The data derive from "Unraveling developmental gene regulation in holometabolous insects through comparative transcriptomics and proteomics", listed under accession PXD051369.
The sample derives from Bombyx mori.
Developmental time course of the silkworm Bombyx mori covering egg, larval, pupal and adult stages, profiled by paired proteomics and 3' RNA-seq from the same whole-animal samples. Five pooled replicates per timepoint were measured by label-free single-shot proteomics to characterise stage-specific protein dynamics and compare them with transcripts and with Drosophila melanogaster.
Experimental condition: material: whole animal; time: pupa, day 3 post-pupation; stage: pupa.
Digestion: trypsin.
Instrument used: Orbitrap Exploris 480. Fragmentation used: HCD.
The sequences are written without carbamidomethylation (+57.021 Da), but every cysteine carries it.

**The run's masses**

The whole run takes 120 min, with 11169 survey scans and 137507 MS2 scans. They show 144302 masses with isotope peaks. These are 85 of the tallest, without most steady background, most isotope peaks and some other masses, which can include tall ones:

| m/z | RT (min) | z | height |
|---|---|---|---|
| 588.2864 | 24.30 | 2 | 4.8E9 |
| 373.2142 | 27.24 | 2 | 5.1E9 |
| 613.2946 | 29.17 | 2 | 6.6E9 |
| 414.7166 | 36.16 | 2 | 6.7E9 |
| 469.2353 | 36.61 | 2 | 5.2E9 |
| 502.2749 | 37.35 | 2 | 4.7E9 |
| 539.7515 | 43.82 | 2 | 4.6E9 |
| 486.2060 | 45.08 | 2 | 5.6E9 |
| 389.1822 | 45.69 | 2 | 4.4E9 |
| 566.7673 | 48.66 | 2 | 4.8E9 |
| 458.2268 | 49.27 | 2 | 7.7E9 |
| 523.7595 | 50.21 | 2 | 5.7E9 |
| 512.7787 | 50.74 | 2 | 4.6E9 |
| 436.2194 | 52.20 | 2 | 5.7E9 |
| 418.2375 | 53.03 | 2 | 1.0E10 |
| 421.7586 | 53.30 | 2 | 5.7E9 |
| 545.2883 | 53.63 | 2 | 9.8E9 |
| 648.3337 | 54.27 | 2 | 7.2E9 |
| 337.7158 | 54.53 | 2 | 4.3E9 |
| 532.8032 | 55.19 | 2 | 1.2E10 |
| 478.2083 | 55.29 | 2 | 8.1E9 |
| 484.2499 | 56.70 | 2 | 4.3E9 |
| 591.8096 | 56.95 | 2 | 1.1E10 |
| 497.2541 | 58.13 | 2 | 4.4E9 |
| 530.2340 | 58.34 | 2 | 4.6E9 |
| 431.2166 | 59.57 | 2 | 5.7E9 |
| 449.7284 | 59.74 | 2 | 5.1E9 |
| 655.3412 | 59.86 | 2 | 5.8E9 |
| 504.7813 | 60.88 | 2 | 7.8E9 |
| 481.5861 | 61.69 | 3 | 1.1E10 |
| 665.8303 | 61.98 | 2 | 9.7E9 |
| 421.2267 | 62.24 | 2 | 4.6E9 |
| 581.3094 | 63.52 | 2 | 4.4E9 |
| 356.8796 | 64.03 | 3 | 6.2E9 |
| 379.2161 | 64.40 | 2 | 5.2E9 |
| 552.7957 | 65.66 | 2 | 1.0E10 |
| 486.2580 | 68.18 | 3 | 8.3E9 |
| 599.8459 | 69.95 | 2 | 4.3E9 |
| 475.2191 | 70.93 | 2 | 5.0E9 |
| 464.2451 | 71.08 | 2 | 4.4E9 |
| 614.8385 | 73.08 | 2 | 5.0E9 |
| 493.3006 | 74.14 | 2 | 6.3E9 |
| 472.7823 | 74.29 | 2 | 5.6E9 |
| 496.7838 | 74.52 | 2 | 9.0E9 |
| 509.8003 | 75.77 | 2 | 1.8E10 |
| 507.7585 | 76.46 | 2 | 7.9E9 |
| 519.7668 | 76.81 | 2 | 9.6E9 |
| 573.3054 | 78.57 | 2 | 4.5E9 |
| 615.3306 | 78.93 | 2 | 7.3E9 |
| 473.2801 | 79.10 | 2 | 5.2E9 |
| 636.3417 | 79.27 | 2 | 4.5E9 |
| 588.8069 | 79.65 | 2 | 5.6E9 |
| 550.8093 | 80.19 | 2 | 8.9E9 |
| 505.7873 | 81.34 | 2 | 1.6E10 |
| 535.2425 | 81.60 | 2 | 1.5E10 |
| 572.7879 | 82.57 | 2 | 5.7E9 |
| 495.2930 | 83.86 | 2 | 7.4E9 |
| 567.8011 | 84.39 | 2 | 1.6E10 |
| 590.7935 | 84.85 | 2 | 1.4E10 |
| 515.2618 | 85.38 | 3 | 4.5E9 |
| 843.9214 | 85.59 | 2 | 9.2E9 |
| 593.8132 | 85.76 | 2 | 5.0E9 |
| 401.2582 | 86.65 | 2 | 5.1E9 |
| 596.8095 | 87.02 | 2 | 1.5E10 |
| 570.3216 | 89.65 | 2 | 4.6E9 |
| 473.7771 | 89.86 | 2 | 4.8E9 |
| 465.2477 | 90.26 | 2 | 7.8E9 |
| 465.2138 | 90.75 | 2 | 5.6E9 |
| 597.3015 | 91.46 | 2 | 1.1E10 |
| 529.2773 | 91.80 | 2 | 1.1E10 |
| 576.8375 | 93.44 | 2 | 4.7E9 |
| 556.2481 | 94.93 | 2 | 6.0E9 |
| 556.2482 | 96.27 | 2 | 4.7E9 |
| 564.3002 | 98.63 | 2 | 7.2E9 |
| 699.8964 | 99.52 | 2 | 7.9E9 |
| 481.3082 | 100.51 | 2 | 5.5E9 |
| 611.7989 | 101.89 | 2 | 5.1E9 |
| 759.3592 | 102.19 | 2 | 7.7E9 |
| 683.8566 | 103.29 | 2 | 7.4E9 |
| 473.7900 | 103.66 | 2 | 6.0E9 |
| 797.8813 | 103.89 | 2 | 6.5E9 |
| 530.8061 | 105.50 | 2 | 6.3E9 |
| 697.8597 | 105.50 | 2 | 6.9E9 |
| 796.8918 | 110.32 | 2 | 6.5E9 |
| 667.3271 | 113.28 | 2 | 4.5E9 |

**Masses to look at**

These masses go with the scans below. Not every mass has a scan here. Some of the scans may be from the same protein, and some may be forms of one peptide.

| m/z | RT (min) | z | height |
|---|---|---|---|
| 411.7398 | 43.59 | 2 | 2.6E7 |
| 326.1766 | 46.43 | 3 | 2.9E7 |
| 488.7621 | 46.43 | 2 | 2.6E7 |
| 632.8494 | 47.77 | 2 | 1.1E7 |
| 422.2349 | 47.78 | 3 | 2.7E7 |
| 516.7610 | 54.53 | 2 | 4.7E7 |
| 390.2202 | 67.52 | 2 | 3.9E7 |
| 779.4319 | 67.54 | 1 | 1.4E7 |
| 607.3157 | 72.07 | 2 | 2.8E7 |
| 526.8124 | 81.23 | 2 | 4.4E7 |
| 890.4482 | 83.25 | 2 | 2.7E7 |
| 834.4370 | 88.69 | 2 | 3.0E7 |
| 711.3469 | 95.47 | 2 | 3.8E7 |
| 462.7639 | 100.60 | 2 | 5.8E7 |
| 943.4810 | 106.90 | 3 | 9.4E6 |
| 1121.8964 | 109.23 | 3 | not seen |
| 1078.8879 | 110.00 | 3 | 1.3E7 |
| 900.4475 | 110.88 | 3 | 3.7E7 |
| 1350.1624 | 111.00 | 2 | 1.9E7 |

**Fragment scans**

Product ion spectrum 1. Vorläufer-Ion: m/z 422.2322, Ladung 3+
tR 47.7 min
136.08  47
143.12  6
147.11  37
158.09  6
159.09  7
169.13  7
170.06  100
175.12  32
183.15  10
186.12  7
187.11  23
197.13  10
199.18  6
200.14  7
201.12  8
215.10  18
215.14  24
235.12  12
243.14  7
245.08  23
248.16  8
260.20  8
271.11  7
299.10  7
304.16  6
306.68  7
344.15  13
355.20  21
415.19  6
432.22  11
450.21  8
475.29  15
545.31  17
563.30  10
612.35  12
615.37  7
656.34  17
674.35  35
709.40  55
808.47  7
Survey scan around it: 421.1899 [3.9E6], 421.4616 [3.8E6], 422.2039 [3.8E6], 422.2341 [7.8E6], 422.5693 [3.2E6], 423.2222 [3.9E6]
Putative peptide: LEDVVPHSQIK (probable, 90%)
Fragment assignments: 147.11 (y(1)); 215.14 (a(2)); 243.14 (b(2)); 260.20 (y(2)); 306.68 (y(5)^2+); 344.15 (internal EDV); 355.20 (y(6)^2+); 450.21 (internal PHSQ); 475.29 (y(4)); 563.30 (internal PHSQI); 612.35 (y(5)); 709.40 (y(6)); 808.47 (y(7))

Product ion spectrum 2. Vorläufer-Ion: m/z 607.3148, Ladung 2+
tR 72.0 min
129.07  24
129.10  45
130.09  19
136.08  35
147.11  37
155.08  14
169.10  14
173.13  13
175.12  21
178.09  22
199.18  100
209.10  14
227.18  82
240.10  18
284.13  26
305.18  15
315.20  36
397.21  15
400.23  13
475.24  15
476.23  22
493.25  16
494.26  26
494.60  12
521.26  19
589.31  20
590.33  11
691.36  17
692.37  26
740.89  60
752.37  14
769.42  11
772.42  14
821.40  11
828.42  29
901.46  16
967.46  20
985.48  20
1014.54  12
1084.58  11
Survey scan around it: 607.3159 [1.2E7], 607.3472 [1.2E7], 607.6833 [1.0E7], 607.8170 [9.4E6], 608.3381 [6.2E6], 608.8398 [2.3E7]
Putative peptide: QQVHIYSEIP (uncertain, 60%)
Fragment assignments: 136.08 (imm. Y); 240.10 (b(2)-NH3); 475.24 (b(4)-H2O); 476.23 (b(4)-NH3); 493.25 (b(4)); 589.31 (b(5)-NH3); 752.37 (b(6)-NH3); 967.46 (b(8)-H2O); 985.48 (b(8))
Probable co-eluting peptide: VTIECVIPQR (2+), giving 175.12 (y(1)); 400.23 (y(3)); 772.42 (y(6)); 901.46 (y(7)); 1014.54 (y(8))

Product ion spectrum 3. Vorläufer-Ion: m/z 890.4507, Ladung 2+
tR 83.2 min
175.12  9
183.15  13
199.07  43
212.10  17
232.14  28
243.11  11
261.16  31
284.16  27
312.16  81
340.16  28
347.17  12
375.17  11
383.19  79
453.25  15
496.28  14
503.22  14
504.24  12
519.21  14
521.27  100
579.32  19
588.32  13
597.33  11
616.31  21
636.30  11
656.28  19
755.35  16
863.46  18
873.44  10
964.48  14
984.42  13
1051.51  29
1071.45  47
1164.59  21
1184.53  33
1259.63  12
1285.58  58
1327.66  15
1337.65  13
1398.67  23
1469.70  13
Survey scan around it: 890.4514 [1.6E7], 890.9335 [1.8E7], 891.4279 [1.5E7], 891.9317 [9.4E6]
Putative peptide: LPNQYLSGSALDPYNK (secure, 99%)
Fragment assignments: 183.15 (a(2)); 261.16 (y(2)); 340.16 (internal PNQ); 375.17 (internal PYN); 453.25 (b(4)); 503.22 (internal PNQY); 504.24 (y(4)-NH3); 521.27 (y(4)); 588.32 (a(5)); 616.31 (b(5)); 636.30 (y(5)); 964.48 (y(9)); 1051.51 (y(10)); 1164.59 (y(11)); 1259.63 (b(12)); 1327.66 (y(12))

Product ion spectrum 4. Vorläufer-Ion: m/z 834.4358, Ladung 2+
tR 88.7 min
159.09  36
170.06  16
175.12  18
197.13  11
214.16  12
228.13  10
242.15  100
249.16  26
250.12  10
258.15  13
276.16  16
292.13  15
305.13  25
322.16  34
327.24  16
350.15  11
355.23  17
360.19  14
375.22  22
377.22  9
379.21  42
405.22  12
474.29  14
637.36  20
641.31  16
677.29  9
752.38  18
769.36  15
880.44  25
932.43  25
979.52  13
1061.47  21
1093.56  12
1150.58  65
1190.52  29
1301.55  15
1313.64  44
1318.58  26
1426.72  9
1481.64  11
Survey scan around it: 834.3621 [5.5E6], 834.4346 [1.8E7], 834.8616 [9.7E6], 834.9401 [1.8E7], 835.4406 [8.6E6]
Putative peptide: AGILYGNVQDYVVEK (secure, 99%)
Fragment assignments: 214.16 (a(3)); 228.13 (internal VQ); 242.15 (b(3)); 258.15 (y(2)-H2O); 276.16 (y(2)); 327.24 (a(4)); 355.23 (b(4)); 375.22 (y(3)); 474.29 (y(4)); 637.36 (y(5)); 752.38 (y(6)); 880.44 (y(7)); 979.52 (y(8)); 1093.56 (y(9)); 1150.58 (y(10)); 1313.64 (y(11)); 1426.72 (y(12))
Probable co-eluting peptide: WYQEEYQFDGFR (2+), giving 175.12 (y(1)); 350.15 (b(2)); 379.21 (y(3)); 641.31 (y(5)); 769.36 (y(6)); 932.43 (y(7)); 1061.47 (y(8)); 1190.52 (y(9)); 1318.58 (y(10)); 1481.64 (y(11))

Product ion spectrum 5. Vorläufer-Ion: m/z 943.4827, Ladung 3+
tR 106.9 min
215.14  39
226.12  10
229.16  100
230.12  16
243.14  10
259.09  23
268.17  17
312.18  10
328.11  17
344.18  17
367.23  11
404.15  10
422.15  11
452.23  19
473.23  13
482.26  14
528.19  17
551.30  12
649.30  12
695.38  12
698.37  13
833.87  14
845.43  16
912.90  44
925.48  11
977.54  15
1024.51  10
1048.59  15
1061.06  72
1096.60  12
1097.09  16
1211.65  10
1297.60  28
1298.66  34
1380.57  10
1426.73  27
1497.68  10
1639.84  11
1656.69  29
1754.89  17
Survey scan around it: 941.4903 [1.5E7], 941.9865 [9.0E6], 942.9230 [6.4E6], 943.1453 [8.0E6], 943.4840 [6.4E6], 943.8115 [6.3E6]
Putative peptide: TIEEYAPGLVDNVQSYASTAWSGLKK via the M+1 peak (probable, 90%)
Fragment assignments: 215.14 (b(2)); 226.12 (internal APG); 268.17 (internal PGL); 344.18 (b(3)); 367.23 (internal PGLV); 404.15 (internal EEY-H2O); 422.15 (internal EEY); 473.23 (b(4)); 482.26 (internal PGLVD); 977.54 (y(9)); 1048.59 (y(10)); 1061.06 (y(20)^2+); 1211.65 (y(11)); 1298.66 (y(12)); 1426.73 (y(13)); 1639.84 (y(15)); 1754.89 (y(16))

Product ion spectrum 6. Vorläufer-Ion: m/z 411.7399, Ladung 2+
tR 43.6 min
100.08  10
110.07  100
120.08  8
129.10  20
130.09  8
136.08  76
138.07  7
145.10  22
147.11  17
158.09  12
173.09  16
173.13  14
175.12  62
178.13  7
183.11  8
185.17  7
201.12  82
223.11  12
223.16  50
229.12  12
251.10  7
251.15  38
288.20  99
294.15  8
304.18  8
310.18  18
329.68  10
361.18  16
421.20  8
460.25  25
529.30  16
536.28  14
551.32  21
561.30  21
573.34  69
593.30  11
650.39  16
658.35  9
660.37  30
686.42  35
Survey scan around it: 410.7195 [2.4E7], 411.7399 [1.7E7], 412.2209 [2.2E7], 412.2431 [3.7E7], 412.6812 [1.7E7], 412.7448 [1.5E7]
Putative peptide: ATVLQYK (probable, 95%)
Fragment assignments: 129.10 (y(1)-H2O); 130.09 (y(1)-NH3); 136.08 (imm. Y); 145.10 (a(2)); 147.11 (y(1)); 173.09 (b(2)); 310.18 (y(2)); 551.32 (y(4)); 650.39 (y(5)); 658.35 (b(6)-H2O)

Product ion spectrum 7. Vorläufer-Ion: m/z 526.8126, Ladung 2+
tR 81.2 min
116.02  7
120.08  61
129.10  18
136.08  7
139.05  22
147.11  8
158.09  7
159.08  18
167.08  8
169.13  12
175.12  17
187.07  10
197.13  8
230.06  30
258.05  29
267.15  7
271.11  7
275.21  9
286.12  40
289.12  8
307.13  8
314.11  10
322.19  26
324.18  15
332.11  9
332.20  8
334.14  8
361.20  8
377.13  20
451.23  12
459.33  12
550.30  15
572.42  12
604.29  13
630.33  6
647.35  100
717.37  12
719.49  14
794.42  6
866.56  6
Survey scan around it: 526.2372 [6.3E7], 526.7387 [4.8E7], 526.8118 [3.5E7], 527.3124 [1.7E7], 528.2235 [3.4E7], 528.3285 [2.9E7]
Putative peptide: DAFFIALKK (secure, 99%)
Fragment assignments: 120.08 (imm. F); 129.10 (y(1)-H2O); 147.11 (y(1)); 159.08 (a(2)); 187.07 (b(2)); 275.21 (y(2)); 332.20 (internal FIA); 334.14 (b(3)); 459.33 (y(4)); 572.42 (y(5)); 719.49 (y(6)); 866.56 (y(7))

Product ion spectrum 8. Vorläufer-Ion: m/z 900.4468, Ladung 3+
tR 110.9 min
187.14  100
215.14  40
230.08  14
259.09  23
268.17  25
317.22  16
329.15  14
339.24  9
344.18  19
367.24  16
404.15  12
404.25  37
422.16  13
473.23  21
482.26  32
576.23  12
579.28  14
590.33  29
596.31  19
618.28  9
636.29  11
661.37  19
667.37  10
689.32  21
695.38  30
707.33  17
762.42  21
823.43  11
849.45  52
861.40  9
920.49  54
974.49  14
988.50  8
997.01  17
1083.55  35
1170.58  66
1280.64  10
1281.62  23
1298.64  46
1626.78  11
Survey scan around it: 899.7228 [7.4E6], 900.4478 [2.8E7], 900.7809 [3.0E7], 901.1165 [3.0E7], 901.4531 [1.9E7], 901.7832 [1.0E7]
Putative peptide: TIEEYAPGLVDNVQSYASTAWSGLK (secure, 99%)
Fragment assignments: 187.14 (a(2)); 215.14 (b(2)); 230.08 (internal DN); 259.09 (internal EE); 268.17 (internal PGL); 317.22 (y(3)); 329.15 (internal VDN); 344.18 (b(3)); 367.24 (internal PGLV); 404.15 (internal EEY-H2O); 404.25 (y(4)); 422.16 (internal EEY); 473.23 (b(4)); 482.26 (internal PGLVD); 590.33 (y(5)); 596.31 (internal PGLVDN); 618.28 (b(5)-H2O); 636.29 (b(5)); 661.37 (y(6)); 689.32 (b(6)-H2O); 707.33 (b(6)); 762.42 (y(7)); 849.45 (y(8)); 861.40 (b(8)); 920.49 (y(9)); 974.49 (b(9)); 988.50 (y(19)-NH3^2+); 997.01 (y(19)^2+); 1083.55 (y(10)); 1170.58 (y(11)); 1280.64 (y(12)-H2O); 1281.62 (y(12)-NH3); 1298.64 (y(12)); 1626.78 (y(15))

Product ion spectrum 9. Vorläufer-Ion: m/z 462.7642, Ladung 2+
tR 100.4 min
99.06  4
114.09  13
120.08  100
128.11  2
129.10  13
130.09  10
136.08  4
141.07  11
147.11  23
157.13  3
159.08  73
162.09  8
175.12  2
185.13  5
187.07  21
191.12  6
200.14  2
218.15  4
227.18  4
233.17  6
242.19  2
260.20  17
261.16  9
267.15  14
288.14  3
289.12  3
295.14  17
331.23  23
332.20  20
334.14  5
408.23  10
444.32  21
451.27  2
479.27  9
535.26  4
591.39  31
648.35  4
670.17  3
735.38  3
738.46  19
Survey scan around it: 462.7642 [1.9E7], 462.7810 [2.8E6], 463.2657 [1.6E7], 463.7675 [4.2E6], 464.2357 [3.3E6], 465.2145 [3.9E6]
Relative to scan 7, the neutral mass is about 128.10 Da lighter. The peaks in common include that scan's b(2), b(3) and y(1). Moved by the same mass: scan 7's y(4) to 331.23 (y(3) here), y(5) to 444.32 (y(4) here), y(6) to 591.39 (y(5) here), y(7) to 738.46 (y(6) here).
Putative peptide: DAFFIALK (secure, 99%)
Fragment assignments: 120.08 (imm. F); 129.10 (y(1)-H2O); 130.09 (y(1)-NH3); 147.11 (y(1)); 157.13 (internal IA-CO); 159.08 (a(2)); 185.13 (internal IA); 187.07 (b(2)); 233.17 (internal FI-CO); 242.19 (y(2)-H2O); 260.20 (y(2)); 261.16 (internal FI); 267.15 (internal FF-CO); 295.14 (internal FF); 331.23 (y(3)); 332.20 (internal FIA); 334.14 (b(3)); 408.23 (internal FFI); 444.32 (y(4)); 479.27 (internal AFFI); 591.39 (y(5)); 738.46 (y(6))

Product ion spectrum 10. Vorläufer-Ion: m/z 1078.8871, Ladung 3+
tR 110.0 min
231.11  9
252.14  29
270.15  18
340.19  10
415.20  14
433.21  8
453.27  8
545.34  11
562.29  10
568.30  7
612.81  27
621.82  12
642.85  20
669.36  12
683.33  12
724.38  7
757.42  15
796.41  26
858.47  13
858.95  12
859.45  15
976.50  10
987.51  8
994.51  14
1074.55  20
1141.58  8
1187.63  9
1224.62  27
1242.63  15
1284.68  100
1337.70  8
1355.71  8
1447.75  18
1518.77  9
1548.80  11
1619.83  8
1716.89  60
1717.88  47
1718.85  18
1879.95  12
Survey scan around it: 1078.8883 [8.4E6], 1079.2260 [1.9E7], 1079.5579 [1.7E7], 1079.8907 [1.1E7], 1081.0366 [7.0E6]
Putative peptide: IPIEVEDPTFTIYPATYPLSETPDELKR (probable, 95%)
Fragment assignments: 252.14 (internal PAT-H2O); 270.15 (internal PAT); 340.19 (internal PIE); 433.21 (internal YPAT); 453.27 (b(4)); 545.34 (y(4)); 568.30 (internal PIEVE); 642.85 (y(11)^2+); 683.33 (internal PIEVED); 724.38 (y(12)^2+); 757.42 (y(6)); 796.41 (b(7)); 858.47 (y(7)); 858.95 (y(15)^2+); 859.45 (y(15)^2+ iso1); 976.50 (b(9)-H2O); 987.51 (y(8)); 994.51 (b(9)); 1074.55 (y(9)); 1141.58 (b(10)); 1187.63 (y(10)); 1224.62 (b(11)-H2O); 1242.63 (b(11)); 1284.68 (y(11)); 1337.70 (b(12)-H2O); 1355.71 (b(12)); 1447.75 (y(12)); 1518.77 (b(13)); 1548.80 (y(13)); 1619.83 (y(14)); 1716.89 (y(15)); 1879.95 (y(16))

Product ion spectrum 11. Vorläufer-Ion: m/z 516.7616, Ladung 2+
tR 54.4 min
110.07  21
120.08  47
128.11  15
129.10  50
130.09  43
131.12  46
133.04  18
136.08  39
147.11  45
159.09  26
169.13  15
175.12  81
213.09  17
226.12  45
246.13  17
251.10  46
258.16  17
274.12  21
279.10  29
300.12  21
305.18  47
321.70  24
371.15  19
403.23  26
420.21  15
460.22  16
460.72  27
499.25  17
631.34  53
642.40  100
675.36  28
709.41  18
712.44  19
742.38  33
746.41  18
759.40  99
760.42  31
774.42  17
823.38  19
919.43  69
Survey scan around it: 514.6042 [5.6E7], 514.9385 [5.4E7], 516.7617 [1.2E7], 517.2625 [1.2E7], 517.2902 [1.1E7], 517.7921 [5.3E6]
Putative peptide: ICQDILDR (secure, 99%)
Fragment assignments: 133.04 (imm. C(cam)); 175.12 (y(1)); 246.13 (a(2)); 274.12 (b(2)); 403.23 (y(3)); 460.22 (y(7)^2+); 631.34 (y(5)); 742.38 (y(6)-NH3); 759.40 (y(6)); 919.43 (y(7))

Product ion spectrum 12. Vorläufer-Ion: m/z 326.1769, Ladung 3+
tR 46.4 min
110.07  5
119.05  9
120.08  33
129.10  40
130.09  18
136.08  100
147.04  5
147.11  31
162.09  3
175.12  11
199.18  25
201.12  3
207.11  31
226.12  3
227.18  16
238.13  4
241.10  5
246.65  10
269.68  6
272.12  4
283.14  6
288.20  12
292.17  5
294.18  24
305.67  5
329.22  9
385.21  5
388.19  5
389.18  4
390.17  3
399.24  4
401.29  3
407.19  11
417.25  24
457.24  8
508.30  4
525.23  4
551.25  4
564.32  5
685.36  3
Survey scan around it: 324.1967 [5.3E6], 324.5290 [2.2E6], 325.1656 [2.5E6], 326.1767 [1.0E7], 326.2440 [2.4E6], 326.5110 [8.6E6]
Putative peptide: YKDIYFK (secure, 99%)
Fragment assignments: 120.08 (imm. F); 129.10 (y(1)-H2O); 130.09 (y(1)-NH3); 136.08 (imm. Y); 147.11 (y(1)); 292.17 (b(2)); 294.18 (y(2)); 389.18 (b(3)-H2O); 390.17 (b(3)-NH3); 407.19 (b(3)); 457.24 (y(3)); 685.36 (y(5))

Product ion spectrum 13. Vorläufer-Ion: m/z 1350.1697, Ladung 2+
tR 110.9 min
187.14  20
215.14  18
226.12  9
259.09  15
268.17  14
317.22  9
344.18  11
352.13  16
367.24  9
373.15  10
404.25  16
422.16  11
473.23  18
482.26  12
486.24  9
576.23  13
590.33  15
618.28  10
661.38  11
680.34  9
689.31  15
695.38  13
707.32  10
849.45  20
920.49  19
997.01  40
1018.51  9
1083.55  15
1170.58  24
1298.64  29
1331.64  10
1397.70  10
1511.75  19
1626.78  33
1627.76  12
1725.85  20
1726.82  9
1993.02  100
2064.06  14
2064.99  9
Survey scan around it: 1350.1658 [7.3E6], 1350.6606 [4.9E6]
The same neutral mass as scan 8, at another charge and at about the same time. Recurring here: scan 8's y(6), y(8), y(9), y(10), y(11), y(12), y(15) and y(19)^2+.
Putative peptide: TIEEYAPGLVDNVQSYASTAWSGLK (secure, 99%)
Fragment assignments: 187.14 (a(2)); 215.14 (b(2)); 226.12 (internal APG); 259.09 (internal EE); 268.17 (internal PGL); 317.22 (y(3)); 344.18 (b(3)); 367.24 (internal PGLV); 404.25 (y(4)); 422.16 (internal EEY); 473.23 (b(4)); 482.26 (internal PGLVD); 590.33 (y(5)); 618.28 (b(5)-H2O); 661.38 (y(6)); 689.31 (b(6)-H2O); 707.32 (b(6)); 849.45 (y(8)); 920.49 (y(9)); 997.01 (y(19)^2+); 1083.55 (y(10)); 1170.58 (y(11)); 1298.64 (y(12)); 1397.70 (y(13)); 1511.75 (y(14)); 1626.78 (y(15)); 1725.85 (y(16)); 1993.02 (y(19)); 2064.06 (y(20))

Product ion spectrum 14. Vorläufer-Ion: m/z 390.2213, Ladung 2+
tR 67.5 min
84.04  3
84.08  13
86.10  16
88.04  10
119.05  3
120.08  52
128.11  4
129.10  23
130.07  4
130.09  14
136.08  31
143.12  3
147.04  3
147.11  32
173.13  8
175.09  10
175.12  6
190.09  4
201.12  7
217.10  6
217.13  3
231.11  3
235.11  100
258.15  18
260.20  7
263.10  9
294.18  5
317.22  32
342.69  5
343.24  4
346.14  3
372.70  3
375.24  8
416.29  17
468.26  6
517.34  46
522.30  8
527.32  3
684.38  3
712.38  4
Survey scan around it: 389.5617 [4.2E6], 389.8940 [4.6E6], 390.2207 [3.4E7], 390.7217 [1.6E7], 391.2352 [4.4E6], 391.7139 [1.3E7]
Putative peptide: DFTVGLK (probable, 90%)
Fragment assignments: 84.08 (imm. K-NH3); 86.10 (imm. L/I); 88.04 (a(1)); 120.08 (imm. F); 129.10 (y(1)-H2O); 130.09 (y(1)-NH3); 147.11 (y(1)); 173.13 (internal TV-CO); 201.12 (internal TV); 235.11 (a(2)); 258.15 (internal TVG); 260.20 (y(2)); 263.10 (b(2)); 317.22 (y(3)); 346.14 (b(3)-H2O); 416.29 (y(4)); 517.34 (y(5))

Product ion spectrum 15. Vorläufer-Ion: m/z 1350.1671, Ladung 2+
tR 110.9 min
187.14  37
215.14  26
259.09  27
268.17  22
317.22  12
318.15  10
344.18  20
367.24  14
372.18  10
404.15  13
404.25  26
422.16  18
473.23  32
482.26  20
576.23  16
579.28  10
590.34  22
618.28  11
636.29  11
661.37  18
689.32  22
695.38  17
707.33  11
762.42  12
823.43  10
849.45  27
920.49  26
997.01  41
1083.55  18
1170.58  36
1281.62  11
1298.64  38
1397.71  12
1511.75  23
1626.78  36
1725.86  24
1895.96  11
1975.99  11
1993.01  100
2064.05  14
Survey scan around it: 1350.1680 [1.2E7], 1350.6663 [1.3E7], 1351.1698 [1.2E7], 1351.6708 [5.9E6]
The same neutral mass as scan 8, in a different charge state and at about the same time. Shared peaks include scan 8's y(7), y(8), y(9), y(10), y(11), y(12), y(15) and y(19)^2+.
Putative peptide: TIEEYAPGLVDNVQSYASTAWSGLK (secure, 99%)
Fragment assignments: 187.14 (a(2)); 215.14 (b(2)); 259.09 (internal EE); 268.17 (internal PGL); 317.22 (y(3)); 344.18 (b(3)); 367.24 (internal PGLV); 372.18 (internal IEE); 404.15 (internal EEY-H2O); 404.25 (y(4)); 422.16 (internal EEY); 473.23 (b(4)); 482.26 (internal PGLVD); 590.34 (y(5)); 618.28 (b(5)-H2O); 636.29 (b(5)); 661.37 (y(6)); 689.32 (b(6)-H2O); 707.33 (b(6)); 762.42 (y(7)); 849.45 (y(8)); 920.49 (y(9)); 997.01 (y(19)^2+); 1083.55 (y(10)); 1170.58 (y(11)); 1281.62 (y(12)-NH3); 1298.64 (y(12)); 1397.71 (y(13)); 1511.75 (y(14)); 1626.78 (y(15)); 1725.86 (y(16)); 1895.96 (y(18)); 1975.99 (y(19)-NH3); 1993.01 (y(19)); 2064.05 (y(20))

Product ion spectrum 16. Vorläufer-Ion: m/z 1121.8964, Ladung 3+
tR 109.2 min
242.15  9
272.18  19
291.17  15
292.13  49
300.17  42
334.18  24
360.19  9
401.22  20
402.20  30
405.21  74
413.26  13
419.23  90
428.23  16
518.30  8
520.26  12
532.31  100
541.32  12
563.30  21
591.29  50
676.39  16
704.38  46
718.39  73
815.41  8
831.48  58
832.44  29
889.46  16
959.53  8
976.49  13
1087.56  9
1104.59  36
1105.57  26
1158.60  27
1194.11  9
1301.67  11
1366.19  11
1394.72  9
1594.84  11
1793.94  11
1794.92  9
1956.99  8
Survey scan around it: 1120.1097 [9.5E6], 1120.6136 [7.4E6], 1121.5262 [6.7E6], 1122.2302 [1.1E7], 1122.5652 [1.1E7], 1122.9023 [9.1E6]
Putative peptide: GYLWLETNAPVYYAQTVEICRPYTQLSK (probable, 90%)
Fragment assignments: 334.18 (b(3)); 520.26 (b(4)); 1158.60 (y(19)^2+); 1194.11 (y(20)^2+); 1301.67 (y(22)^2+); 1366.19 (y(23)^2+); 1394.72 (y(11)); 1594.84 (y(13)); 1793.94 (y(15)); 1956.99 (y(16))

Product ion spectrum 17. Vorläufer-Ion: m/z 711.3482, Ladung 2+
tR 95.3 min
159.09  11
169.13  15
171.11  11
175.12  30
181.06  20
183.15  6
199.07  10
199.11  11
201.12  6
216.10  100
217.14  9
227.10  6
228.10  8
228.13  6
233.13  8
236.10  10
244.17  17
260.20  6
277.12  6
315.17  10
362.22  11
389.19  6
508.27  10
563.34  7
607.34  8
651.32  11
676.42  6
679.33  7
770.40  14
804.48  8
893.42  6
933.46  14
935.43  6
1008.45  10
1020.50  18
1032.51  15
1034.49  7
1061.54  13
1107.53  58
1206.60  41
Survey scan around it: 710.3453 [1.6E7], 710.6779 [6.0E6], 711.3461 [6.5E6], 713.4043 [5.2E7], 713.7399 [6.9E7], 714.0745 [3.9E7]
Putative peptide: SQVSSYYVWFR (secure, 99%)
Fragment assignments: 159.09 (imm. W); 175.12 (y(1)); 199.07 (b(2)-NH3); 216.10 (b(2)); 228.13 (internal QV); 315.17 (b(3)); 508.27 (y(3)); 607.34 (y(4)); 770.40 (y(5)); 933.46 (y(6)); 1020.50 (y(7)); 1107.53 (y(8)); 1206.60 (y(9))

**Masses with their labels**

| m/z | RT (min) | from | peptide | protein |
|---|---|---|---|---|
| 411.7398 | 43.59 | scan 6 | ATVLQYK | Transmembrane protein 214 (A0A8R1WLS5) |
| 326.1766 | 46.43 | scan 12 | YKDIYFK | Transmembrane protein 214 (A0A8R1WLS5) |
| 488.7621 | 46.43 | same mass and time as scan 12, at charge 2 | YKDIYFK | Transmembrane protein 214 (A0A8R1WLS5) |
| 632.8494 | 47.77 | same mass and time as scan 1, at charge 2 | LEDVVPHSQIK | Transmembrane protein 214 (A0A8R1WLS5) |
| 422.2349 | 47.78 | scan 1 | LEDVVPHSQIK | Transmembrane protein 214 (A0A8R1WLS5) |
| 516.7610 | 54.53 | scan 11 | ICQDILDR | Transmembrane protein 214 (A0A8R1WLS5) |
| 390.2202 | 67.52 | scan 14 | DFTVGLK | Transmembrane protein 214 (A0A8R1WLS5) |
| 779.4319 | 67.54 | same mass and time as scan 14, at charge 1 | DFTVGLK | Transmembrane protein 214 (A0A8R1WLS5) |
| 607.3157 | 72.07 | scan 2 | QQVHIYSEIP (uncertain) | Transmembrane protein 214 (A0A8R1WLS5), if the peptide is right |
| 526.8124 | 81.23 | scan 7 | DAFFIALKK | Transmembrane protein 214 (A0A8R1WLS5) |
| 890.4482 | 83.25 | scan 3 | LPNQYLSGSALDPYNK | Transmembrane protein 214 (A0A8R1WLS5) |
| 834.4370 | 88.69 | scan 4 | AGILYGNVQDYVVEK | Transmembrane protein 214 (A0A8R1WLS5) |
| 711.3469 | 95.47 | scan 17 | SQVSSYYVWFR | Transmembrane protein 214 (A0A8R1WLS5) |
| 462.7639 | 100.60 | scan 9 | DAFFIALK | Transmembrane protein 214 (A0A8R1WLS5) |
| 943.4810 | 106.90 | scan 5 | TIEEYAPGLVDNVQSYASTAWSGLKK via the M+1 peak | Transmembrane protein 214 (A0A8R1WLS5) |
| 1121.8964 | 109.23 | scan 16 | GYLWLETNAPVYYAQTVEICRPYTQLSK | Transmembrane protein 214 (A0A8R1WLS5) |
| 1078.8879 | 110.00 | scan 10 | IPIEVEDPTFTIYPATYPLSETPDELKR | Transmembrane protein 214 (A0A8R1WLS5) |
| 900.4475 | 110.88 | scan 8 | TIEEYAPGLVDNVQSYASTAWSGLK | Transmembrane protein 214 (A0A8R1WLS5) |
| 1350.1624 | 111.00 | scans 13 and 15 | TIEEYAPGLVDNVQSYASTAWSGLK | Transmembrane protein 214 (A0A8R1WLS5) |

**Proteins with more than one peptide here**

- Scans 1, 3, 4, 5, 6, 7, 8, 9, 10, 11, 12, 13, 14, 15, 16 and 17: 14 peptides of Transmembrane protein 214 (A0A8R1WLS5). These scans cover residues 36-46, 131-158, 246-252, 324-330, 347-362, 418-424, 446-453, 520-571, 578-603 and 643-653 of its 663 residues. Scan 2 may belong here too.